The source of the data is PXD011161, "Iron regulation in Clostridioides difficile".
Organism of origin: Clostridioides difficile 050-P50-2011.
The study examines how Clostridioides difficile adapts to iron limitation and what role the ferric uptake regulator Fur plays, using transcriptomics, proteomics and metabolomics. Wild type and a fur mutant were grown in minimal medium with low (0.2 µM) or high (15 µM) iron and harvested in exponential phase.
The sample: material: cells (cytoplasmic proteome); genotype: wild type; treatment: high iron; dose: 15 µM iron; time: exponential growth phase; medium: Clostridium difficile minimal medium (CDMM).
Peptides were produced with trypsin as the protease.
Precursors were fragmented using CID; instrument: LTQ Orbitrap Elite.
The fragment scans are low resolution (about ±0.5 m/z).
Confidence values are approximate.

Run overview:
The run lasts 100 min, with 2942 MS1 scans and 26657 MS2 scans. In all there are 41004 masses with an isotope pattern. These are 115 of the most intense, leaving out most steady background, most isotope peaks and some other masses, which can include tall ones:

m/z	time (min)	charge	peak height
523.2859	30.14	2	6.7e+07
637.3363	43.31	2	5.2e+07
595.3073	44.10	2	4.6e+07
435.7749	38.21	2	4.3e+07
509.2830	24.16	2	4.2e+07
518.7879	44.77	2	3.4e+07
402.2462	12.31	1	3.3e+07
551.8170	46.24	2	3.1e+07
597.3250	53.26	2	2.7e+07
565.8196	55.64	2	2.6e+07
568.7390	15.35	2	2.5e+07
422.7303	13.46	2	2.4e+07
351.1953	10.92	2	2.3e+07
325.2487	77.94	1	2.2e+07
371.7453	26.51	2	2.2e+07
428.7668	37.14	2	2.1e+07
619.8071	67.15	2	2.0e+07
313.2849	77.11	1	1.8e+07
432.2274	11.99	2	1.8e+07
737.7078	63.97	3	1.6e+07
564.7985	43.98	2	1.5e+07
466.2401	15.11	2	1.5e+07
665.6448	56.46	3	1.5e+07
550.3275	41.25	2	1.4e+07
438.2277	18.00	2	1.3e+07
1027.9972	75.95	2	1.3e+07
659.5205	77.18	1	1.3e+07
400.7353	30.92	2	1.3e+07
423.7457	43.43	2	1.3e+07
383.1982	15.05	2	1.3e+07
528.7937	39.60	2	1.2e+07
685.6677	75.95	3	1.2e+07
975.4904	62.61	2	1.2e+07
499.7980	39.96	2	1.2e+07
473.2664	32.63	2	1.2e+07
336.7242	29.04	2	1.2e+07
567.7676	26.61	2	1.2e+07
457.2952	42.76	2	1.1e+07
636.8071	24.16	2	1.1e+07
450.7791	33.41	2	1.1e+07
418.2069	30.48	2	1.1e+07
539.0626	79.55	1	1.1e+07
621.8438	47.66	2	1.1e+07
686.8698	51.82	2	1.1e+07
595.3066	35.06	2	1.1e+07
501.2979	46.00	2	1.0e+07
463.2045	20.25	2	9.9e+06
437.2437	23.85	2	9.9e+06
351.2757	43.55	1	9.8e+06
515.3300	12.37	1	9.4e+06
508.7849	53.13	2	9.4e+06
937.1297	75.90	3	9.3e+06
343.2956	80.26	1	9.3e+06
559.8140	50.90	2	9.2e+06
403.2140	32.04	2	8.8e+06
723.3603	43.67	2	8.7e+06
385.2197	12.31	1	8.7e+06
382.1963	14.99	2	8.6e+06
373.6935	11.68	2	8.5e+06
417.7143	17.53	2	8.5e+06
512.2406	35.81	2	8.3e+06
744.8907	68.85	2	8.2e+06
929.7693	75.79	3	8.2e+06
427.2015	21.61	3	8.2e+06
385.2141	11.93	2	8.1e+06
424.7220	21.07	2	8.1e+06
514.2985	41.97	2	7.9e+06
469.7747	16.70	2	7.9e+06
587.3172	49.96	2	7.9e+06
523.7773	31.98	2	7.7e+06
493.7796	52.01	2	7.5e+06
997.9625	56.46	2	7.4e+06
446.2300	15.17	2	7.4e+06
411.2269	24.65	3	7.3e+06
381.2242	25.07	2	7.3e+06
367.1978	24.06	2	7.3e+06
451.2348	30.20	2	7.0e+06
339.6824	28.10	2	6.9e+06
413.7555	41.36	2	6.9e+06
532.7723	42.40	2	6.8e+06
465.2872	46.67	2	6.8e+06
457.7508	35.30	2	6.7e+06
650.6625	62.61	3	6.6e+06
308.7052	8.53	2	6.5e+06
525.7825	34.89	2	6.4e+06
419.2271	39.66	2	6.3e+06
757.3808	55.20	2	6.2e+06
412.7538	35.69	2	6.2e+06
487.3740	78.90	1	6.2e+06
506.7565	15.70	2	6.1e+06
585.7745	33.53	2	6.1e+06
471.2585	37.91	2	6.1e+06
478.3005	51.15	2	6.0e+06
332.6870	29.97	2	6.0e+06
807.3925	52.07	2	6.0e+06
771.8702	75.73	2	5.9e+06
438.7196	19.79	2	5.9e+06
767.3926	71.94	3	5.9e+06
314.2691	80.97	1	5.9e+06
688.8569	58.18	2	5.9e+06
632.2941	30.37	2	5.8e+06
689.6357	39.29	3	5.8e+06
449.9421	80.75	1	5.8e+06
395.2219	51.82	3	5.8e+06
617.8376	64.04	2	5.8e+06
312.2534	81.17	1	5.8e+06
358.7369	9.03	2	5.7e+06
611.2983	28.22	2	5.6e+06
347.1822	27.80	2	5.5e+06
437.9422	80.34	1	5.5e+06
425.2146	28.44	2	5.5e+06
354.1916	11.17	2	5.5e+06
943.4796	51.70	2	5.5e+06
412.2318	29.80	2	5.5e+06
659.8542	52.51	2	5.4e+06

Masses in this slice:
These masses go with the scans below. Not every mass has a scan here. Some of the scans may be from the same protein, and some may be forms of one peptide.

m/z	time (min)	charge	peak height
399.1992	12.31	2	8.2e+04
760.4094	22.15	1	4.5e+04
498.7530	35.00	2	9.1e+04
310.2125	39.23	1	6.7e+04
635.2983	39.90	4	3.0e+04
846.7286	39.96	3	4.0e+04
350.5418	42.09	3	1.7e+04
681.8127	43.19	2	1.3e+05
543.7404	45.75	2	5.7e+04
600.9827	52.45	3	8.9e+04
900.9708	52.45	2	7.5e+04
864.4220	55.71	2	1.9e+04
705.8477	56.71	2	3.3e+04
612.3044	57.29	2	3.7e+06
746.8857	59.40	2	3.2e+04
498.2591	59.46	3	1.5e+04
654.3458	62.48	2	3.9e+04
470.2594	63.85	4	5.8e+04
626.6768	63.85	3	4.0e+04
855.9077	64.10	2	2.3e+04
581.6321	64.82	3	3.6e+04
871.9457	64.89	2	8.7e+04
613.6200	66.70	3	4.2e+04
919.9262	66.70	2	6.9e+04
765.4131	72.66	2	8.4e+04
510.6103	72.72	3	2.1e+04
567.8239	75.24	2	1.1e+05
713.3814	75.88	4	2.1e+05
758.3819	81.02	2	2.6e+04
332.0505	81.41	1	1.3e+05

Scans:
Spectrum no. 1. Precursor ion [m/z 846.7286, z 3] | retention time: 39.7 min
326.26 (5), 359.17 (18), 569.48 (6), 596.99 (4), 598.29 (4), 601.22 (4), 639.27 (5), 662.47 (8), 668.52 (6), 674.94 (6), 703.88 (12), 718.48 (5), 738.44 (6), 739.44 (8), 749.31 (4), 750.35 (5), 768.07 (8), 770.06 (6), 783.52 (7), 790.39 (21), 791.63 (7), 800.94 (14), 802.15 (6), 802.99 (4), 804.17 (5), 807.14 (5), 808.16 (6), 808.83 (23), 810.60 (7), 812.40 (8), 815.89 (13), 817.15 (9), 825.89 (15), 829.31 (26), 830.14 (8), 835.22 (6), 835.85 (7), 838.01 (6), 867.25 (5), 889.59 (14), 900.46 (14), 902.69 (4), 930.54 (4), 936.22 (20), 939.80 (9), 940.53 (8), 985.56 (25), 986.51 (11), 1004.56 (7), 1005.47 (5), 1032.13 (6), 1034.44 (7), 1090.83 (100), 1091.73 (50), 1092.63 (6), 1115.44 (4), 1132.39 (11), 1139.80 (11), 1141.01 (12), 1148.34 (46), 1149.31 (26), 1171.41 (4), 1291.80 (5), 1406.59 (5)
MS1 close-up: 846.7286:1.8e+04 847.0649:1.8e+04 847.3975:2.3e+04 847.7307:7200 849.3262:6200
Possible identities:
* DKDPIVAAQHDSEQDVEANSQNK - firm, 99%
Peak annotations: y7 = 790.39, y8 = 889.59, y9 = 1004.56, y12++ = 674.94, y14++ = 800.94, y16++ = 900.46, y17++ = 936.22, y18++ = 985.56, y20++ = 1090.83, y21++ = 1148.34, b3 = 359.17, b6 = 668.52, b7 = 739.44, b8 = 810.60, b12++ = 639.27, b13 = 1406.59, b13++ = 703.88, b14++ = 768.07, b17++ = 939.80, b19++ = 1032.13, b21++ = 1139.80, b17-H2O++ = 930.54, y9 isotope = 1005.47

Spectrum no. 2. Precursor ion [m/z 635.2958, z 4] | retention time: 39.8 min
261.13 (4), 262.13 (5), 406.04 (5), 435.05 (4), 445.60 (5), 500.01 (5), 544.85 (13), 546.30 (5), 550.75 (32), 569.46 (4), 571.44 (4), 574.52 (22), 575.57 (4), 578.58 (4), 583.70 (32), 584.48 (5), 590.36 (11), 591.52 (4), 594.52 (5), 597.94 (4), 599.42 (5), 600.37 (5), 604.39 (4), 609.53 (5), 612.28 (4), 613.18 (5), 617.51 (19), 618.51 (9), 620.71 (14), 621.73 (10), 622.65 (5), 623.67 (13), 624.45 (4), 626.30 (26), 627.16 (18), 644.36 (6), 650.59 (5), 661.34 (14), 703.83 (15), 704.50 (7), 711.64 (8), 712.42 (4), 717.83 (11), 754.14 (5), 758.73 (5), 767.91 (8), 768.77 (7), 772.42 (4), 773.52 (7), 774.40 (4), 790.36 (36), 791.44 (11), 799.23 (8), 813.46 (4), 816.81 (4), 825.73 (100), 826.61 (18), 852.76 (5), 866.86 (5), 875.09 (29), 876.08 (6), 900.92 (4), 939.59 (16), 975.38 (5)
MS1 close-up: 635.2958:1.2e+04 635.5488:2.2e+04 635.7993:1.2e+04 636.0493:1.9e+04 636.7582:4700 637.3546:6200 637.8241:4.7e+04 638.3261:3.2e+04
Same neutral mass as scan 1, at another charge and at about the same time. Shared peaks include that scan's b13++, b14++, b17++ and y7.
Possible identities:
* DKDPIVAAQHDSEQDVEANSQNK - firm, 98%
Peak annotations: y2 = 261.13, y5 = 590.36, y6 = 661.34, y7 = 790.36, b13++ = 703.83, b14++ = 767.91, b15++ = 825.73, b15+++ = 550.75, b16++ = 875.09, b16+++ = 583.70, b17++ = 939.59, y7-H2O = 772.42, y5 isotope = 591.52, y7 isotope = 791.44

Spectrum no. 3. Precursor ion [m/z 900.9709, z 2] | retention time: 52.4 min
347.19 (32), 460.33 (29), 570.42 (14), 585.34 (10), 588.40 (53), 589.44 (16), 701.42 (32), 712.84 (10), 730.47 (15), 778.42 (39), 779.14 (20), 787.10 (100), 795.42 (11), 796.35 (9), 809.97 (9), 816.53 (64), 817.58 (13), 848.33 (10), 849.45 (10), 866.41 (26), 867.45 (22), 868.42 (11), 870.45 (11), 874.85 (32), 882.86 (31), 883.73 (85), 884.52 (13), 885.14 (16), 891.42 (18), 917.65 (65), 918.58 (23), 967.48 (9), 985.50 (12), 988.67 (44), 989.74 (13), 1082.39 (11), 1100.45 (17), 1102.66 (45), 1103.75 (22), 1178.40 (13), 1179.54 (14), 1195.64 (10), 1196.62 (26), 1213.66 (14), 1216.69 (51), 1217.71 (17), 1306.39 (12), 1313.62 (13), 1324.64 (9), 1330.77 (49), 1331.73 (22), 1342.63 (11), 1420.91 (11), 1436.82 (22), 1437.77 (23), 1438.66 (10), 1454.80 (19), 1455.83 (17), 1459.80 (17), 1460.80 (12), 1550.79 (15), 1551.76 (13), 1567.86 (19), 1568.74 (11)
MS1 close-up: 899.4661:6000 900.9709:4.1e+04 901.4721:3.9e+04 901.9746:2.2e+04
Possible identities:
* EVLENNNATDIQIISK - firm, 99%
Peak annotations: y3 = 347.19, y4 = 460.33, y5 = 588.40, y6 = 701.42, y7 = 816.53, y8 = 917.65, y9 = 988.67, y10 = 1102.66, y11 = 1216.69, y12 = 1330.77, y13 = 1459.80, y13++ = 730.47, y14++ = 787.10, b5 = 585.34, b9 = 985.50, b10 = 1100.45, b11 = 1213.66, b13 = 1454.80, b14 = 1567.86, y5-H2O = 570.42, b7-H2O = 795.42, b8-H2O = 866.41, b9-H2O = 967.48, b11-H2O = 1195.64, b11-NH3 = 1196.62, b12-NH3 = 1324.64, b13-H2O = 1436.82, b13-NH3 = 1437.77, b14-NH3 = 1550.79, y5 isotope = 589.44, y7 isotope = 817.58, y8 isotope = 918.58, y9 isotope = 989.74, y10 isotope = 1103.75, y11 isotope = 1217.71, y12 isotope = 1331.73, b13-NH3 isotope = 1438.66, b13 isotope = 1455.83, y13 isotope = 1460.80, b14-NH3 isotope = 1551.76, b14 isotope = 1568.74

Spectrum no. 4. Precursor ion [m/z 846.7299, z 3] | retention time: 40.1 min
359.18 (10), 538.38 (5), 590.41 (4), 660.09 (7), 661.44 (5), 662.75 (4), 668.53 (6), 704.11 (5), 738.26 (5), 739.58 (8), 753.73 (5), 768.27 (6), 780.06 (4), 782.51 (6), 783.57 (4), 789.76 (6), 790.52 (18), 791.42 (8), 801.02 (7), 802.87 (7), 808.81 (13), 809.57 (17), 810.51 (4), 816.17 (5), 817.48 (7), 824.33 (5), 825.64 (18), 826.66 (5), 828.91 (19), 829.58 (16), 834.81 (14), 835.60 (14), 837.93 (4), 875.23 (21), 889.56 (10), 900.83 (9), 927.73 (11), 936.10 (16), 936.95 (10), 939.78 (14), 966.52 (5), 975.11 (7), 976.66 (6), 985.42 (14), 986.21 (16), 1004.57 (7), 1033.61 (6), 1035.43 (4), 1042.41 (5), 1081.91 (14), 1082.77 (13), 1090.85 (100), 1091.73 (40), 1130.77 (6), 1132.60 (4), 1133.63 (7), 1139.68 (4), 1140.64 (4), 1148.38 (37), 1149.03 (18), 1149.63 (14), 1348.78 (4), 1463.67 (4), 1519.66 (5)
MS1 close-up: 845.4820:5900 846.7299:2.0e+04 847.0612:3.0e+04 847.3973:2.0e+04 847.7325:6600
The same precursor as scan 1 and at about the same time. Recurring here: that scan's y8, y9, y14++, y16++, y17++, y18++, y20++ and y21++.
Possible identities:
* DKDPIVAAQHDSEQDVEANSQNK - firm, 99%
Peak annotations: y5 = 590.41, y6 = 661.44, y7 = 790.52, y8 = 889.56, y9 = 1004.57, y10 = 1132.60, y12 = 1348.78, y13 = 1463.67, y14++ = 801.02, y16++ = 900.83, y17++ = 936.10, y18++ = 985.42, y19++ = 1042.41, y20++ = 1090.85, y21++ = 1148.38, y22+++ = 808.81, b3 = 359.18, b6 = 668.53, b7 = 739.58, b10++ = 538.38, b13++ = 704.11, b15++ = 825.64, b16++ = 875.23, b17++ = 939.78, b18++ = 975.11, y20-H2O++ or y20-NH3++ = 1081.91, y7 isotope = 791.42

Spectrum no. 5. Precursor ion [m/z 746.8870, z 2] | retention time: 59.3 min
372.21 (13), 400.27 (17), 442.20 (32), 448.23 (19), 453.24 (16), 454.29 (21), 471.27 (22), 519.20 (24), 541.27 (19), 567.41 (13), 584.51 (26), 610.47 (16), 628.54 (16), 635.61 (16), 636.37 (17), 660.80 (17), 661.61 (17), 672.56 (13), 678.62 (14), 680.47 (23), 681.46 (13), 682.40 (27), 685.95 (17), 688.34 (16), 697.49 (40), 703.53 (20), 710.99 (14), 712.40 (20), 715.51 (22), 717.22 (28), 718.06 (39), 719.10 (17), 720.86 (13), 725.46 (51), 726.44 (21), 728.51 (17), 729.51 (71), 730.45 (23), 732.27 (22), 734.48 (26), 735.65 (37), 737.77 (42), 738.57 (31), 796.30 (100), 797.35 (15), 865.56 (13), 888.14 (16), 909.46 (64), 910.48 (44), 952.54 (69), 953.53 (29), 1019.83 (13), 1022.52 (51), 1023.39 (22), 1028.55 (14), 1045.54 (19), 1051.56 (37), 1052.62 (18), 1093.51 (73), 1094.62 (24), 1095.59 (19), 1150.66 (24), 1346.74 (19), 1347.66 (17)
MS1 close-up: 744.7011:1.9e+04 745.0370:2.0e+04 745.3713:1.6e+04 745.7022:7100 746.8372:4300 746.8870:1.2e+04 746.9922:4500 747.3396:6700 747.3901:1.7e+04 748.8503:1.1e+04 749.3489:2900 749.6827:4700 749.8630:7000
Possible identities:
* TANIALLNYADGEK - firm, 99%
Peak annotations: y4 = 448.23, y5 = 519.20, y6 = 682.40, y7 = 796.30, y8 = 909.46, y9 = 1022.52, y10 = 1093.51, b4 = 400.27, b5 = 471.27, b6 = 584.51, b7 = 697.49, b10 = 1045.54, b13 = 1346.74, b5-H2O = 453.24, b5-NH3 = 454.29, b6-NH3 = 567.41, b7-NH3 = 680.47, b10-NH3 = 1028.55, a4 = 372.21, prec-H2O++ = 737.77, b7-NH3 isotope = 681.46, y7 isotope = 797.35, y8 isotope = 910.48, y9 isotope = 1023.39, y10 isotope = 1094.62, b13 isotope = 1347.66

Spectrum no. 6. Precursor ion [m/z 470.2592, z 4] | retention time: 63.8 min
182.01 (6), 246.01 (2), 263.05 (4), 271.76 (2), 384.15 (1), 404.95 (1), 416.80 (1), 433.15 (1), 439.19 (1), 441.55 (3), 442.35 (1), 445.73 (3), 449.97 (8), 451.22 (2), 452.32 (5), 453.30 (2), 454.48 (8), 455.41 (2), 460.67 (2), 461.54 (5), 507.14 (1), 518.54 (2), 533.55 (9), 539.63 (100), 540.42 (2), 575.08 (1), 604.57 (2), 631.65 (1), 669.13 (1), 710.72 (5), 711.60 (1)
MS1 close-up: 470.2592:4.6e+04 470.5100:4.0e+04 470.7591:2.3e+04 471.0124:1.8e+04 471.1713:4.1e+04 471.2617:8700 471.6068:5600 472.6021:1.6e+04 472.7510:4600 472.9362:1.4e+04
Possible identities:
* DM[+15.9949]PVGTIIHNIELKPGK - firm, 99%
Peak annotations: y8++ = 449.97, y9++ = 518.54, y13++ = 710.72, y15+++ = 539.63, b2 = 263.05, y15-H2O+++ = 533.55

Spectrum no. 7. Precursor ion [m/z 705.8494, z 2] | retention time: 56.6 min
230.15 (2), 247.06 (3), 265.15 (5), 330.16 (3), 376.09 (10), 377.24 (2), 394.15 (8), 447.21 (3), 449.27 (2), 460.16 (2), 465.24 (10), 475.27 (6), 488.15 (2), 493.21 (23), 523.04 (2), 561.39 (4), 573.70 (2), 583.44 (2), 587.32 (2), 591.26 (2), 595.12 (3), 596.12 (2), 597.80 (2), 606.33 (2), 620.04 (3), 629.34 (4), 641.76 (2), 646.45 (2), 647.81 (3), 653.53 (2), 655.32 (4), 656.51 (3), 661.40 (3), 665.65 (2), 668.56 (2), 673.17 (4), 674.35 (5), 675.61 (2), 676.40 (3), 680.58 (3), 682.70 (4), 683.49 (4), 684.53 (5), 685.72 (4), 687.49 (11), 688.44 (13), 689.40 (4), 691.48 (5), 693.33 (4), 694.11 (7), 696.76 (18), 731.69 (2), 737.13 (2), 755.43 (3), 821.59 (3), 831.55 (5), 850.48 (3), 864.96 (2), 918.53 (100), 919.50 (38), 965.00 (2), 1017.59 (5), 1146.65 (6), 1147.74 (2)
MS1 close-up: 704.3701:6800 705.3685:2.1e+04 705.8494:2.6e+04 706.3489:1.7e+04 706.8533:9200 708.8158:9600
Possible identities:
* YTEVPFINAGDGK - firm, 99%
Peak annotations: y5 = 447.21, y6 = 561.39, y7 = 674.35, y8 = 821.59, y9 = 918.53, y11 = 1146.65, b2 = 265.15, b3 = 394.15, b4 = 493.21, b7 = 850.48, b2-H2O = 247.06, b4-H2O = 475.27, a4 = 465.24, b3-H2O or y4 = 376.09, prec-H2O++ = 696.76, y9 isotope = 919.50, y11 isotope = 1147.74

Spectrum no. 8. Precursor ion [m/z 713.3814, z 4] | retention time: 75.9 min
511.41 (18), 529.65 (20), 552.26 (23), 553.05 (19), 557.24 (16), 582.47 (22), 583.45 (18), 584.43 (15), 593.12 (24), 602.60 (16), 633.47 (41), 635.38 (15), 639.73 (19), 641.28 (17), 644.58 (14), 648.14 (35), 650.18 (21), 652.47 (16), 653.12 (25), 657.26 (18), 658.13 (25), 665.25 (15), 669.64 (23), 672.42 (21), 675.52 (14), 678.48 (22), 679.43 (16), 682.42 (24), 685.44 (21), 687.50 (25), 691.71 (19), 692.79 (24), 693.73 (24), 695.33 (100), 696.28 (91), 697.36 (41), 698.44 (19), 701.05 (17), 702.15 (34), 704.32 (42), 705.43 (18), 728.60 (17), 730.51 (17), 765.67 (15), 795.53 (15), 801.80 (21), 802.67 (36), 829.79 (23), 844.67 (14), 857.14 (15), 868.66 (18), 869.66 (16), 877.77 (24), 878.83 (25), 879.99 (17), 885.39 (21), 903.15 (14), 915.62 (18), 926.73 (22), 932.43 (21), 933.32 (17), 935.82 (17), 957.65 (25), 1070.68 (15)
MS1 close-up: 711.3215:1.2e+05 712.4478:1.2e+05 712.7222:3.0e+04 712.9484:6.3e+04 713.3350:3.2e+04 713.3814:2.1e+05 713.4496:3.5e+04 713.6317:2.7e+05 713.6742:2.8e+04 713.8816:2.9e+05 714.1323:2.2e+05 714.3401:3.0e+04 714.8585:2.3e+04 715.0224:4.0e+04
Possible identities: unidentified

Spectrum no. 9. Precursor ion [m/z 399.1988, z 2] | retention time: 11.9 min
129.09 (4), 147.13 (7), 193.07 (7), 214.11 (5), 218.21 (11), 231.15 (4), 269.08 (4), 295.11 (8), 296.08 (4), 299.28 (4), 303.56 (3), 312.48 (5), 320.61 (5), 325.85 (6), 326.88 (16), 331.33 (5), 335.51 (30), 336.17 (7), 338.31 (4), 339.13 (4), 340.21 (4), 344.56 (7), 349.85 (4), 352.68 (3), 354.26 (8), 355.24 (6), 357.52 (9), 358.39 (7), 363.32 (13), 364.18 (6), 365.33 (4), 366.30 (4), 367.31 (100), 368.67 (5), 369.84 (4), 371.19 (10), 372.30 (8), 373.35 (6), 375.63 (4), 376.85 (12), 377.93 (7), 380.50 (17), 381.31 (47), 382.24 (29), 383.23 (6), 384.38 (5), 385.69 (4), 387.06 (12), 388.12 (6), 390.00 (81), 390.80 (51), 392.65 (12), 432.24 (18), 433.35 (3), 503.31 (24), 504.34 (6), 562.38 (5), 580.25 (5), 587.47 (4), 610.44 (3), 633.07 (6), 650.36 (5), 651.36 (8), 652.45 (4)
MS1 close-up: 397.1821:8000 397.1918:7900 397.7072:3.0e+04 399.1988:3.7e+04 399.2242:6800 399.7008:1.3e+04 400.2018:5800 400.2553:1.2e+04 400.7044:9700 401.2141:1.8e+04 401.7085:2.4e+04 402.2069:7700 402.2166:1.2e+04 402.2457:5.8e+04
Possible identities:
* M[+15.9949]M[+15.9949]ATIAK - firm, 99%
Peak annotations: y1 = 147.13, y2 = 218.21, y3 = 331.33, y4 = 432.24, y5 = 503.31, y6 = 650.36, b2 = 295.11, b5 = 580.25, b6 = 651.36, y1-H2O = 129.09, prec-H2O++ = 390.00, y4 isotope = 433.35, y5 isotope = 504.34, b6 isotope = 652.45

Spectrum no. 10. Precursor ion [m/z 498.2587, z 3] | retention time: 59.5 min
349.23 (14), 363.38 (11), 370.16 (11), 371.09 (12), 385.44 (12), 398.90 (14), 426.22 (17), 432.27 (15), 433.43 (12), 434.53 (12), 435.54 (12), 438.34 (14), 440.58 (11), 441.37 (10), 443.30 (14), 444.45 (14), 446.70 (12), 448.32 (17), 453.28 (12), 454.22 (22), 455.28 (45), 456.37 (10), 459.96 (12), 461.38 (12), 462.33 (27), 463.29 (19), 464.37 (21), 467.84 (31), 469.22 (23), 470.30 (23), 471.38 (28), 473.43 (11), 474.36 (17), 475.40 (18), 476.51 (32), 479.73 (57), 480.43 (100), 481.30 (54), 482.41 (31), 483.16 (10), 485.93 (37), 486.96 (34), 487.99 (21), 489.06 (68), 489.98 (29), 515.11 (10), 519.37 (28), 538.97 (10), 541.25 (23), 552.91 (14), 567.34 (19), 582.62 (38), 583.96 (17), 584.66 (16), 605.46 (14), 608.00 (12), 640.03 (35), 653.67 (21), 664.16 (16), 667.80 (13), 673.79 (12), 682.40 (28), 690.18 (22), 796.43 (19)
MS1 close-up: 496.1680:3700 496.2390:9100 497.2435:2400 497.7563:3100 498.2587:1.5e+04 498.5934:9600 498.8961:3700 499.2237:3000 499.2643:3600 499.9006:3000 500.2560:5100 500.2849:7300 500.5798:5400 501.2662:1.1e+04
The same neutral mass as scan 5, at another charge and at about the same time. Shared peaks include scan 5's b5, y4, y5, y6 and y7.
Possible identities:
* TANIALLNYADGEK - good, 90%
Peak annotations: y4 = 448.32, y5 = 519.37, y6 = 682.40, y7 = 796.43, y7++ = 398.90, y8++ = 455.28, b5 = 471.38

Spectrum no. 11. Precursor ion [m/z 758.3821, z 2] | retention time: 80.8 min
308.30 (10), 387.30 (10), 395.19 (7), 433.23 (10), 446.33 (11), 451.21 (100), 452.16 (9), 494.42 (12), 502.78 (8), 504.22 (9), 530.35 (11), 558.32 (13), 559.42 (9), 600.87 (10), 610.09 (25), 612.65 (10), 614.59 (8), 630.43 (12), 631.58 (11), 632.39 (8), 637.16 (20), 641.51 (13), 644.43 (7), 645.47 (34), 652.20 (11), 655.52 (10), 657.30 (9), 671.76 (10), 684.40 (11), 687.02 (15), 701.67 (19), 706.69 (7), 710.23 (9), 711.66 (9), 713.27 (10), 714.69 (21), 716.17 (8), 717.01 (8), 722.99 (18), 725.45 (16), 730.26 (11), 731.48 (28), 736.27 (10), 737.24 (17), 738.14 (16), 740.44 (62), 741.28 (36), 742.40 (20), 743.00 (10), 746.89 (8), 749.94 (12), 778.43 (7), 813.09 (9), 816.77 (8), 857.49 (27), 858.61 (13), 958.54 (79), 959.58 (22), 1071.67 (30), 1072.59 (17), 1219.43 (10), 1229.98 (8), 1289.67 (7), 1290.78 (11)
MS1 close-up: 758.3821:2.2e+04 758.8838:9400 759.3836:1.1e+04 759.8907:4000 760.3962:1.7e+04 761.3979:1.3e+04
Possible identities: not identified

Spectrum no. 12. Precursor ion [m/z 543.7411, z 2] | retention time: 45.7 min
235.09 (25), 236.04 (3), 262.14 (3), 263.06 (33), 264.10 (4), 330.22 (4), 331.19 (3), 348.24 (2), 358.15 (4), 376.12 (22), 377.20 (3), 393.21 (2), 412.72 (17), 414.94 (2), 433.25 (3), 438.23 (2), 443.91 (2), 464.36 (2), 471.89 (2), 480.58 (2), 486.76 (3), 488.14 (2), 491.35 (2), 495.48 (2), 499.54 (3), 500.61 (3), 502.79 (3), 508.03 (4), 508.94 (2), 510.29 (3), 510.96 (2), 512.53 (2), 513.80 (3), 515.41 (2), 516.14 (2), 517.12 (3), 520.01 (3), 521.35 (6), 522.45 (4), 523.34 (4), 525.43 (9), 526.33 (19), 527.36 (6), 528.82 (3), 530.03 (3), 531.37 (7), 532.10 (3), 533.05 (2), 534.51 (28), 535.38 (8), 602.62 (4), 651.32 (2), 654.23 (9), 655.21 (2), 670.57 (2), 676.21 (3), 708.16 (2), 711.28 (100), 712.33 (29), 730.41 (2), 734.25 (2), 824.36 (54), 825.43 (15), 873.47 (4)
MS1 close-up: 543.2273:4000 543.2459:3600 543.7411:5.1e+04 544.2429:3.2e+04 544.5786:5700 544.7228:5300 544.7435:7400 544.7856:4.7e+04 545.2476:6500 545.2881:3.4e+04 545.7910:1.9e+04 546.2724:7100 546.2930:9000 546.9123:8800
Possible identities:
* DFIGDYNDK - firm, 98%
Peak annotations: y2 = 262.14, y5 = 654.23, y6 = 711.28, y7 = 824.36, y7++ = 412.72, b2 = 263.06, b4 = 433.25, a2 = 235.09, a3 = 348.24, y3 or b3 = 376.12, prec-H2O++ = 534.51, y5 isotope = 655.21, y6 isotope = 712.33, y7 isotope = 825.43

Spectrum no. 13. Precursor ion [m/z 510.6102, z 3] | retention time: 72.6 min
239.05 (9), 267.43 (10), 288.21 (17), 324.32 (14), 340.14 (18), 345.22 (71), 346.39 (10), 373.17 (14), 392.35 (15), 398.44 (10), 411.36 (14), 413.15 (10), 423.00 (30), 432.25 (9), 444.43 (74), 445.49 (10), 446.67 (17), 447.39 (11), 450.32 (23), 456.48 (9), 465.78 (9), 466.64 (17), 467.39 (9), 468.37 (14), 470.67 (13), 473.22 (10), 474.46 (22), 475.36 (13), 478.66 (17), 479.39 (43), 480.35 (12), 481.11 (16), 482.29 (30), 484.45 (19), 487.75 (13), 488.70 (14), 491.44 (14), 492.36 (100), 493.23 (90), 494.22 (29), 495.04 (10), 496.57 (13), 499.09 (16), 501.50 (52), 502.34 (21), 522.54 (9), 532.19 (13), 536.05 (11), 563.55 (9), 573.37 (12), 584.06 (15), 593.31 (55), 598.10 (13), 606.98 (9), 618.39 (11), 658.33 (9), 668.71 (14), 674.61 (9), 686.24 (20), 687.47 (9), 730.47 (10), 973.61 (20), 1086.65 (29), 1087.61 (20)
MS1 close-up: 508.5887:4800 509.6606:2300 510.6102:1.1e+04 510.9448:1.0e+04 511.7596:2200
Possible identities:
* SGDSILIDDGLVGLR - firm, 99%
Peak annotations: y2 = 288.21, y3 = 345.22, y4 = 444.43, y8++ = 423.00, y9++ = 479.39, y10++ = 536.05, b6 = 573.37, b10 = 973.61, b11 = 1086.65, b12++ = 593.31, y4 isotope = 445.49, b11 isotope = 1087.61

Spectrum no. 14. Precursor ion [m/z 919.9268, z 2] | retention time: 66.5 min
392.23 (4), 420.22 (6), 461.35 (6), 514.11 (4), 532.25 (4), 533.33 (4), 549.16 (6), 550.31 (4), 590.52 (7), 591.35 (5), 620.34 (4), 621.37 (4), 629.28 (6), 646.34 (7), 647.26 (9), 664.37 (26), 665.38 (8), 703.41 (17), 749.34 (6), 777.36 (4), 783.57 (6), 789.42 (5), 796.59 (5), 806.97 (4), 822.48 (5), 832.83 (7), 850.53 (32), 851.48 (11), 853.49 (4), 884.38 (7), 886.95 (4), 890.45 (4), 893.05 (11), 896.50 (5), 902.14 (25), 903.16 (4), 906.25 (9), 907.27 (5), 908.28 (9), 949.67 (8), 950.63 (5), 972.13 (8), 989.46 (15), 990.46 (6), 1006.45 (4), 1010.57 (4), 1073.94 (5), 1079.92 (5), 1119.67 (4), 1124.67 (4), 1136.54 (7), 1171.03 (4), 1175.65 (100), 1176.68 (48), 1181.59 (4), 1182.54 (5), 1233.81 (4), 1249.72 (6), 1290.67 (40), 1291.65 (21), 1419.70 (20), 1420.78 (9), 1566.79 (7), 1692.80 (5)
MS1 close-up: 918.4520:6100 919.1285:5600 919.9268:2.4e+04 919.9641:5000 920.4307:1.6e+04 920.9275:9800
Possible identities:
* TGNFEDPEVFLEEGQK - firm, 99%
Peak annotations: y4 = 461.35, y6 = 703.41, y7 = 850.53, y8 = 949.67, y10 = 1175.65, y11 = 1290.67, y12 = 1419.70, y13 = 1566.79, b4 = 420.22, b5 = 549.16, b6 = 664.37, b8 = 890.45, b9 = 989.46, b10 = 1136.54, b11 = 1249.72, b15 = 1692.80, b5-NH3 = 532.25, b6-H2O = 646.34, b6-NH3 = 647.26, a4 = 392.23, b6 isotope = 665.38, y7 isotope = 851.48, y8 isotope = 950.63, b9 isotope = 990.46, y10 isotope = 1176.68, y11 isotope = 1291.65, y12 isotope = 1420.78

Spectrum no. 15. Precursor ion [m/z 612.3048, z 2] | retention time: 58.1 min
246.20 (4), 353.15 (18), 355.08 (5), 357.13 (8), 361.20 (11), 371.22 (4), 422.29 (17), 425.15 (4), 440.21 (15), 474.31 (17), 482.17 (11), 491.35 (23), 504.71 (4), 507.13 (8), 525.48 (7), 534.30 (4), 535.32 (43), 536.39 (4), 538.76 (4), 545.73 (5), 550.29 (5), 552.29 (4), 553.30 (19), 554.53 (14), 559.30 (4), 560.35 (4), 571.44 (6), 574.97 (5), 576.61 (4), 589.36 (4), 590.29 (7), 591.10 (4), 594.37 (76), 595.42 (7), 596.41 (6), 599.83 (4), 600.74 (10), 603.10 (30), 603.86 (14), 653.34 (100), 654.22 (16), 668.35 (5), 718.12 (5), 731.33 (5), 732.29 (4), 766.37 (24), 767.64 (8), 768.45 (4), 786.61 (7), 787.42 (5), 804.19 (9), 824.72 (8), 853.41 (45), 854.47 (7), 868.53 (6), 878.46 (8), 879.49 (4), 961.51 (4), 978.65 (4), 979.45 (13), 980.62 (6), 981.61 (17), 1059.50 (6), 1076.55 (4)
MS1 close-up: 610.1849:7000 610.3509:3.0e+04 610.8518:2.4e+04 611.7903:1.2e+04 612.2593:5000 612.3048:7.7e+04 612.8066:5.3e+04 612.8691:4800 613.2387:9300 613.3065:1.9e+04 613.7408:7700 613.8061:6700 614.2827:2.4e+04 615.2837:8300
Possible identities: no confident match

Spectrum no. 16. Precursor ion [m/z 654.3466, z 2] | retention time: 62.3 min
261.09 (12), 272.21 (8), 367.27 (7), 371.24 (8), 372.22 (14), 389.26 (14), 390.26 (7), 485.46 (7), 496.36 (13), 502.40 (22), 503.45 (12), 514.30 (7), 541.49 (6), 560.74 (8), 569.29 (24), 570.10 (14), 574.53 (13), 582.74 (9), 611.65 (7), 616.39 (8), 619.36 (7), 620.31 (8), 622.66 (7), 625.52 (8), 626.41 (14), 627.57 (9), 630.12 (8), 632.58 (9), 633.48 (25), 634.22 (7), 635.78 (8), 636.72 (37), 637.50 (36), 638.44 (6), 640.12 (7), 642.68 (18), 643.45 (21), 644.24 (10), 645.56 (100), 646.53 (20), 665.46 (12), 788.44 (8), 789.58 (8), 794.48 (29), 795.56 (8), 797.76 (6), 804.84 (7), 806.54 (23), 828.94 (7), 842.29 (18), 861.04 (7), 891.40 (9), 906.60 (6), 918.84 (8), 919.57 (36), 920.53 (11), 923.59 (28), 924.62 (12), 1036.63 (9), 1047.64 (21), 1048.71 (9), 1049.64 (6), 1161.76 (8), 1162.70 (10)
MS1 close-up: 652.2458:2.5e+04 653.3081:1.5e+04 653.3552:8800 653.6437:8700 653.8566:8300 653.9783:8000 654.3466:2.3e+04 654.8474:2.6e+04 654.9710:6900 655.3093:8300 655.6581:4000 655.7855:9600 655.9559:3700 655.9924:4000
Possible identities:
* GLTLEEYLQNK - firm, 99%
Peak annotations: y3 = 389.26, y4 = 502.40, y5 = 665.46, y6 = 794.48, y7 = 923.59, y8 = 1036.63, y9++ = 569.29, b3 = 272.21, b5 = 514.30, b6 = 643.45, b7 = 806.54, b8 = 919.57, b9 = 1047.64, b10 = 1161.76, y3-H2O = 371.24, y4-NH3 = 485.46, y7-NH3 = 906.60, b4-H2O = 367.27, b5-H2O = 496.36, b7-H2O = 788.44, prec-H2O++ = 645.56, y6 isotope = 795.56, b8 isotope = 920.53, y7 isotope = 924.62, b9 isotope = 1048.71

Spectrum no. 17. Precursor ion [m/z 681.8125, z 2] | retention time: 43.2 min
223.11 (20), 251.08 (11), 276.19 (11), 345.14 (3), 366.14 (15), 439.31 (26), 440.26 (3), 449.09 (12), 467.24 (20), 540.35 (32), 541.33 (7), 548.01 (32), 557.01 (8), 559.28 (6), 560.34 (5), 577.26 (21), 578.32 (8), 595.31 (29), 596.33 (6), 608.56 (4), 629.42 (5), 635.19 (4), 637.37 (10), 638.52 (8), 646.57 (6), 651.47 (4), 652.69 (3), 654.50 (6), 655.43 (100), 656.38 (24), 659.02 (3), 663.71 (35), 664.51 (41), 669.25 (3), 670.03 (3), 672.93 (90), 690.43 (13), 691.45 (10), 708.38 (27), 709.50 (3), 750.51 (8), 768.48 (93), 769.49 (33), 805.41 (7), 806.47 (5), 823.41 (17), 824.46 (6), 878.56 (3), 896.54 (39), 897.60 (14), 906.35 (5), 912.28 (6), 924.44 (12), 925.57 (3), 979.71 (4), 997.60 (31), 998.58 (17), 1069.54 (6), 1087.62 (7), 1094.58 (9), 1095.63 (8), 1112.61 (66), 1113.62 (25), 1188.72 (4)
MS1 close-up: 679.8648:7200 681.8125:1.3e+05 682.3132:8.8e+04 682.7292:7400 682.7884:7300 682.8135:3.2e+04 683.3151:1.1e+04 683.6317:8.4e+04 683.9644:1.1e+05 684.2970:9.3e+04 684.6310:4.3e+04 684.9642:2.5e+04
Possible identities:
* SYDTQLDTYTR - firm, 99%
Peak annotations: y2 = 276.19, y3 = 439.31, y4 = 540.35, y5 = 655.43, y6 = 768.48, y7 = 896.54, y8 = 997.60, y9 = 1112.61, y9++ = 557.01, b2 = 251.08, b3 = 366.14, b4 = 467.24, b5 = 595.31, b6 = 708.38, b7 = 823.41, b8 = 924.44, b9 = 1087.62, b10 = 1188.72, y5-H2O = 637.37, y6-H2O = 750.51, y7-H2O = 878.56, y9-H2O = 1094.58, y9-H2O++ = 548.01, b5-H2O = 577.26, b6-H2O = 690.43, b7-H2O = 805.41, b9-H2O = 1069.54, a2 = 223.11, y7++ or b4-H2O = 449.09, prec-H2O++ = 672.93, y3 isotope = 440.26, y4 isotope = 541.33, b5 isotope = 596.33, y5 isotope = 656.38, b6 isotope = 709.50, y6 isotope = 769.49, b7 isotope = 824.46, y7 isotope = 897.60, b8 isotope = 925.57, y8 isotope = 998.58, y9 isotope = 1113.62

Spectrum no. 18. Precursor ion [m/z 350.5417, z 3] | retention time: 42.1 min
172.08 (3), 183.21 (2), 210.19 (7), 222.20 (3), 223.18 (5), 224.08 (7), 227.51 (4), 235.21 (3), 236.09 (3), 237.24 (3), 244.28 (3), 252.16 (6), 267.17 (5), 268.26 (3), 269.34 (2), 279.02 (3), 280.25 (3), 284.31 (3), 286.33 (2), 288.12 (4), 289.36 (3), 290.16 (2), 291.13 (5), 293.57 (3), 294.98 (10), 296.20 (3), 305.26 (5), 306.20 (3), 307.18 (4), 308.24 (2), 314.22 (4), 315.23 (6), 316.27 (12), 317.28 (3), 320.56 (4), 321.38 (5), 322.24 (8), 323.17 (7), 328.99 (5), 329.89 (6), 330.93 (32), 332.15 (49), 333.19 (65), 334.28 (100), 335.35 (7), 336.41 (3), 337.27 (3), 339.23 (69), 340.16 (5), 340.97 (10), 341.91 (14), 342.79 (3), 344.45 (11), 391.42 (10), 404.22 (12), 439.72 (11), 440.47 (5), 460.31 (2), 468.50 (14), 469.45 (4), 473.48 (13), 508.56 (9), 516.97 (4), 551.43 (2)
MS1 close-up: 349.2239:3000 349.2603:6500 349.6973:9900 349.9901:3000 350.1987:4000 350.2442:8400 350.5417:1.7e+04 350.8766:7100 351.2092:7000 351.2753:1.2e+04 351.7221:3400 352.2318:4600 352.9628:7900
Possible identities:
* NGPLTLGLHK - good, 90%
Peak annotations: y7++ = 391.42, y8++ = 439.72, y9++ = 468.50, b2 = 172.08

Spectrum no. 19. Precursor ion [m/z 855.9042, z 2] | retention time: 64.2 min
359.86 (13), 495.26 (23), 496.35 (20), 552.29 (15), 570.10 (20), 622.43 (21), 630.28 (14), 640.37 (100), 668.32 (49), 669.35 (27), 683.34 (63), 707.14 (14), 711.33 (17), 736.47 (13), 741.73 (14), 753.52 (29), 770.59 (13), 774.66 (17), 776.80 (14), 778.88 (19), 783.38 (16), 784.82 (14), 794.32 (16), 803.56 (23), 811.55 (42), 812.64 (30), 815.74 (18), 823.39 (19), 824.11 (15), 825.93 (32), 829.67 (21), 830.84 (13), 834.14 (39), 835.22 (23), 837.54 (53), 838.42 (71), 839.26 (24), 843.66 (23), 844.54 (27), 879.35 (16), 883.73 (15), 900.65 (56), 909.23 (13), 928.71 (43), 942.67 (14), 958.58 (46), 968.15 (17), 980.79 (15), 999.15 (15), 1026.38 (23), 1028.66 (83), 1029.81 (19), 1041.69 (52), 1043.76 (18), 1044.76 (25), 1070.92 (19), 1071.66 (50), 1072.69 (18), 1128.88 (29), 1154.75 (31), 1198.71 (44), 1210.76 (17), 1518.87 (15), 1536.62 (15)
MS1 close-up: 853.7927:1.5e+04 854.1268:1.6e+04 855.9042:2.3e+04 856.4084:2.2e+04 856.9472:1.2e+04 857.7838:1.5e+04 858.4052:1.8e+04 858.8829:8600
Possible identities:
* [-17.0265]-QANSEGIQFLGSSAYR - firm, 99%
Peak annotations: y6 = 640.37, y7 = 753.52, y8 = 900.65, y9 = 1028.66, y11 = 1198.71, b6 = 570.10, b7 = 683.34, b8 = 811.55, b9 = 958.58, b10 = 1071.66, y6-H2O = 622.43, y7-NH3 = 736.47, b5-H2O = 495.26, b6-H2O = 552.29, b8-NH3 = 794.32, b15-H2O = 1518.87, y9 isotope = 1029.81, b10 isotope = 1072.69

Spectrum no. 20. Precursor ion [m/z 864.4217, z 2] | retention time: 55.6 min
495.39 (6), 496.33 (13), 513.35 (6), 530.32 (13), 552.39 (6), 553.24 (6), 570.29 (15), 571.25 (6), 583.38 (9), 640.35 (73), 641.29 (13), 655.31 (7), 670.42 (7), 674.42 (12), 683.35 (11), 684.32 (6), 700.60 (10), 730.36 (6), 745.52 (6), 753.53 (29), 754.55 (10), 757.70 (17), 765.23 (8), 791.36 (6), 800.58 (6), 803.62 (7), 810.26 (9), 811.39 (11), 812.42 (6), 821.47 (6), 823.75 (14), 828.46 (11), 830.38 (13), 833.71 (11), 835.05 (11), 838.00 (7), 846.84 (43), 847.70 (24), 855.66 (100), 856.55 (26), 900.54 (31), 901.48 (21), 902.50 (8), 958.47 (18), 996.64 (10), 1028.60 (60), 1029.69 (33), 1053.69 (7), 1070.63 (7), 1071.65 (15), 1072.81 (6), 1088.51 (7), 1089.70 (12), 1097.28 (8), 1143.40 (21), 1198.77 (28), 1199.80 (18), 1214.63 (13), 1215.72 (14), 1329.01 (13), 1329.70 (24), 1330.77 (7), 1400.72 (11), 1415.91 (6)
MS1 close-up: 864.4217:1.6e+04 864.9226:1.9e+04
Compared with scan 19, the neutral mass is about 17.04 Da heavier. Shared peaks include scan 19's y6, y7, y8, y9 and y11. Moved by the same mass: scan 19's b8 to 828.46, b10 to 1088.51.
Possible identities:
* QANSEGIQFLGSSAYR - firm, 99%
Peak annotations: y4 = 496.33, y5 = 583.38, y6 = 640.35, y7 = 753.53, y8 = 900.54, y9 = 1028.60, y11 = 1198.77, b5 = 530.32, b8 = 828.46, b10 = 1088.51, b5-NH3 = 513.35, b6-NH3 = 570.29, b7-NH3 = 683.35, b8-NH3 = 811.39, b9-NH3 = 958.47, b10-H2O = 1070.63, b10-NH3 = 1071.65, b12-H2O = 1214.63, b12-NH3 = 1215.72, prec-H2O++ = 855.66, b6-NH3 isotope = 571.25, y6 isotope = 641.29, b7-NH3 isotope = 684.32, y7 isotope = 754.55, b8-NH3 isotope = 812.42, y8 isotope = 901.48, y9 isotope = 1029.69, b10-NH3 isotope = 1072.81, y11 isotope = 1199.80

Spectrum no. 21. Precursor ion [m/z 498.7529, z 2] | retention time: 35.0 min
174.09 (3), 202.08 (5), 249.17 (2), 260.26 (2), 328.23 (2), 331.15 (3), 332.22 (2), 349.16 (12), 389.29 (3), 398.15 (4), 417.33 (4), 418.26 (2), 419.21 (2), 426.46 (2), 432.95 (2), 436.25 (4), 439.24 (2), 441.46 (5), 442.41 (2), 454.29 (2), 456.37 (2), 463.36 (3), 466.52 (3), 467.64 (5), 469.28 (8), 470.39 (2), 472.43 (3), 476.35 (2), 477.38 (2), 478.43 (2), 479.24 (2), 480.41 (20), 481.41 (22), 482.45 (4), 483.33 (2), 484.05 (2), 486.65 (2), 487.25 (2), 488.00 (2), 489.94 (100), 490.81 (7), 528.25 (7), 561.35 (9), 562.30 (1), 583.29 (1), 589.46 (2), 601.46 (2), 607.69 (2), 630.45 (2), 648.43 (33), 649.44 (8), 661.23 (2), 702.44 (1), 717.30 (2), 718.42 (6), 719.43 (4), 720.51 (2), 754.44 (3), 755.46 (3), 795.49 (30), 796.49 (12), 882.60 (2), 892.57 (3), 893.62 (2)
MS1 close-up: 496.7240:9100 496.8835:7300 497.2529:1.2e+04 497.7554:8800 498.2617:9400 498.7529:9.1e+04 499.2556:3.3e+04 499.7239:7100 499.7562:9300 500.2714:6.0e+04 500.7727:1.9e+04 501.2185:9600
Possible identities:
* NSFSATELK - firm, 99%
Peak annotations: y2 = 260.26, y3 = 389.29, y5 = 561.35, y6 = 648.43, y7 = 795.49, y8 = 882.60, b2 = 202.08, b3 = 349.16, b4 = 436.25, b3-H2O = 331.15, b4-NH3 = 419.21, a2 = 174.09, prec-H2O++ = 489.94, y5 isotope = 562.30, y6 isotope = 649.44, y7 isotope = 796.49

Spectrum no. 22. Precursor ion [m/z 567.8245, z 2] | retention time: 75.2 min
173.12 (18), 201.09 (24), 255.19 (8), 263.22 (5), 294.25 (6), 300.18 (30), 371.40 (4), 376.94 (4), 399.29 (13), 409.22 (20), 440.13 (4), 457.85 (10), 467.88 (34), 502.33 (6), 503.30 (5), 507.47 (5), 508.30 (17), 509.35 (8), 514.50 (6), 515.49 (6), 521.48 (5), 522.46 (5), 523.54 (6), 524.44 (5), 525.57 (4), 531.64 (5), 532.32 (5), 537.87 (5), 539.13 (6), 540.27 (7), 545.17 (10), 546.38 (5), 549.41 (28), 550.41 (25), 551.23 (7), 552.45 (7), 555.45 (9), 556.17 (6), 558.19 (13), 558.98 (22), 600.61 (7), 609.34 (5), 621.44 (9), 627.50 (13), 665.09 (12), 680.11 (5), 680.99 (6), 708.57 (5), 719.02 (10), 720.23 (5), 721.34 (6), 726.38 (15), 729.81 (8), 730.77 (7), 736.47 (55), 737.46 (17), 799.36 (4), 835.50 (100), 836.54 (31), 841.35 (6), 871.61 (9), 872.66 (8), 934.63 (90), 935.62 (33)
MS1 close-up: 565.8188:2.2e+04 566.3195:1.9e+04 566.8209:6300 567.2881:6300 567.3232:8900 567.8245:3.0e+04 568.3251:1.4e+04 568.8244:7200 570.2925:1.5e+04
Possible identities:
* SLVVDLVDFK - firm, 99%
Peak annotations: y2 = 294.25, y3 = 409.22, y4 = 508.30, y5 = 621.44, y6 = 736.47, y7 = 835.50, y8 = 934.63, y8++ = 467.88, b2 = 201.09, b3 = 300.18, b4 = 399.29, b6 = 627.50, b7 = 726.38, b8 = 841.35, b6-H2O = 609.34, a2 = 173.12, prec-H2O++ = 558.98, y6 isotope = 737.46, y7 isotope = 836.54, y8 isotope = 935.62

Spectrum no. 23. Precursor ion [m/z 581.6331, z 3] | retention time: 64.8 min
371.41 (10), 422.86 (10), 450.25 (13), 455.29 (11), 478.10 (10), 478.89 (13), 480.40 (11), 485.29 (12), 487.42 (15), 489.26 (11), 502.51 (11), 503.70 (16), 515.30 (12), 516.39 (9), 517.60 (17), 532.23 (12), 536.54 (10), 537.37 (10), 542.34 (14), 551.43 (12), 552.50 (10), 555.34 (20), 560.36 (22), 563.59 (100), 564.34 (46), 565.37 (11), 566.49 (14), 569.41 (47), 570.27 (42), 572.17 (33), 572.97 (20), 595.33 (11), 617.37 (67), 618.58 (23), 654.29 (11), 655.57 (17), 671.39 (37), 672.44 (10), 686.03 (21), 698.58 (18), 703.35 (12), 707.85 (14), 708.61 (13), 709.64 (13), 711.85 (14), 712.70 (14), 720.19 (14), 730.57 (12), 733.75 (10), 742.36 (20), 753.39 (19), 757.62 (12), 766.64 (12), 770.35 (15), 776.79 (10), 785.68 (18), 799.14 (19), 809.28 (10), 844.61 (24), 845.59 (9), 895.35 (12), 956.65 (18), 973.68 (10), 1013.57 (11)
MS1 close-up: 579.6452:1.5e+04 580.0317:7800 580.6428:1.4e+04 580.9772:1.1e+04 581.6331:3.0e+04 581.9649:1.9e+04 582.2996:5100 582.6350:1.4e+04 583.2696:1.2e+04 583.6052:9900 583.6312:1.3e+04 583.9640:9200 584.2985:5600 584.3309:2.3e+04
Possible identities:
* IENQEGVENLDEILK - firm, 99%
Peak annotations: y4 = 502.51, y5 = 617.37, y6 = 730.57, y7 = 844.61, y7++ = 422.86, y8 = 973.68, y8++ = 487.42, b4 = 485.29, b6 = 671.39, b7 = 770.35, b8++ = 450.25, b9 = 1013.57, b10++ = 563.59, b12++ = 686.03, b14++ = 799.14, b6 isotope = 672.44, y7 isotope = 845.59

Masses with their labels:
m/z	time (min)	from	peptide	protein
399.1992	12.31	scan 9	M[+15.9949]M[+15.9949]ATIAK	pyk
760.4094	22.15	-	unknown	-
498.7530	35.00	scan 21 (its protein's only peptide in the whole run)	NSFSATELK	YybS family protein (A0A9P3YR93) (rests on one peptide)
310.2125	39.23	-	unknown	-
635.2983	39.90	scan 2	DKDPIVAAQHDSEQDVEANSQNK	D-alanyl-D-alanine carboxypeptidase (A0A031WG96)
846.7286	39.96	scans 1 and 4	DKDPIVAAQHDSEQDVEANSQNK	D-alanyl-D-alanine carboxypeptidase (A0A031WG96)
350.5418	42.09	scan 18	NGPLTLGLHK	rlmD
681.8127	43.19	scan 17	SYDTQLDTYTR	D-alanyl-D-alanine carboxypeptidase (A0A031WG96)
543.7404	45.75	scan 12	DFIGDYNDK	rlmD
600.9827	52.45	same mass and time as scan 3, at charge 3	EVLENNNATDIQIISK	pyk
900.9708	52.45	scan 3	EVLENNNATDIQIISK	pyk
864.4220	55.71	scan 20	QANSEGIQFLGSSAYR	D-alanyl-D-alanine carboxypeptidase (A0A031WG96)
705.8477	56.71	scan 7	YTEVPFINAGDGK	pyrB
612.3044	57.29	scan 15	unknown	-
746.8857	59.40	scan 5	TANIALLNYADGEK	rplB
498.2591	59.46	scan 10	TANIALLNYADGEK	rplB
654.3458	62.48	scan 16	GLTLEEYLQNK	D-alanyl-D-alanine carboxypeptidase (A0A031WG96)
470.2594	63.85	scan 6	DM[+15.9949]PVGTIIHNIELKPGK	rplB
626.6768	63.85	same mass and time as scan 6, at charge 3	DM[+15.9949]PVGTIIHNIELKPGK	rplB
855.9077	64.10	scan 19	[-17.0265]-QANSEGIQFLGSSAYR	D-alanyl-D-alanine carboxypeptidase (A0A031WG96)
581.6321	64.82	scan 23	IENQEGVENLDEILK	pyk
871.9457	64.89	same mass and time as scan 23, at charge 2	IENQEGVENLDEILK	pyk
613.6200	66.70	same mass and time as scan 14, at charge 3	TGNFEDPEVFLEEGQK	pyk
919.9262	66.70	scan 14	TGNFEDPEVFLEEGQK	pyk
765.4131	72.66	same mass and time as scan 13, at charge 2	SGDSILIDDGLVGLR	pyk
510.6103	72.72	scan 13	SGDSILIDDGLVGLR	pyk
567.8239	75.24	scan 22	SLVVDLVDFK	rlmD
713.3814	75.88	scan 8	unknown	-
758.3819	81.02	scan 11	unknown	-
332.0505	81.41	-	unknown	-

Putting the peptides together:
- Scans 1, 2, 4, 16, 17, 19 and 20: 4 peptides of D-alanyl-D-alanine carboxypeptidase (BN1095_1300056, A0A031WG96). These scans cover residues 29-51, 110-136 and 228-238 of its 238 residues.
- Scans 3, 9, 13, 14 and 23: 5 peptides of Pyruvate kinase (pyk, A0AB74R186). These scans cover residues 78-93, 121-135, 207-237 and 329-335 of its 586 residues.
- Scans 5, 6 and 10: 2 peptides of Large ribosomal subunit protein uL2 (rplB, Q18CG3). These scans cover residues 88-101 and 134-150 of its 276 residues.
- Scans 12, 18 and 22: 3 peptides of 23S rRNA (Uracil(1939)-C(5))-methyltransferase RlmD (rlmD, A0A9P4DA28). These scans cover residues 140-149, 303-311 and 414-423 of its 545 residues.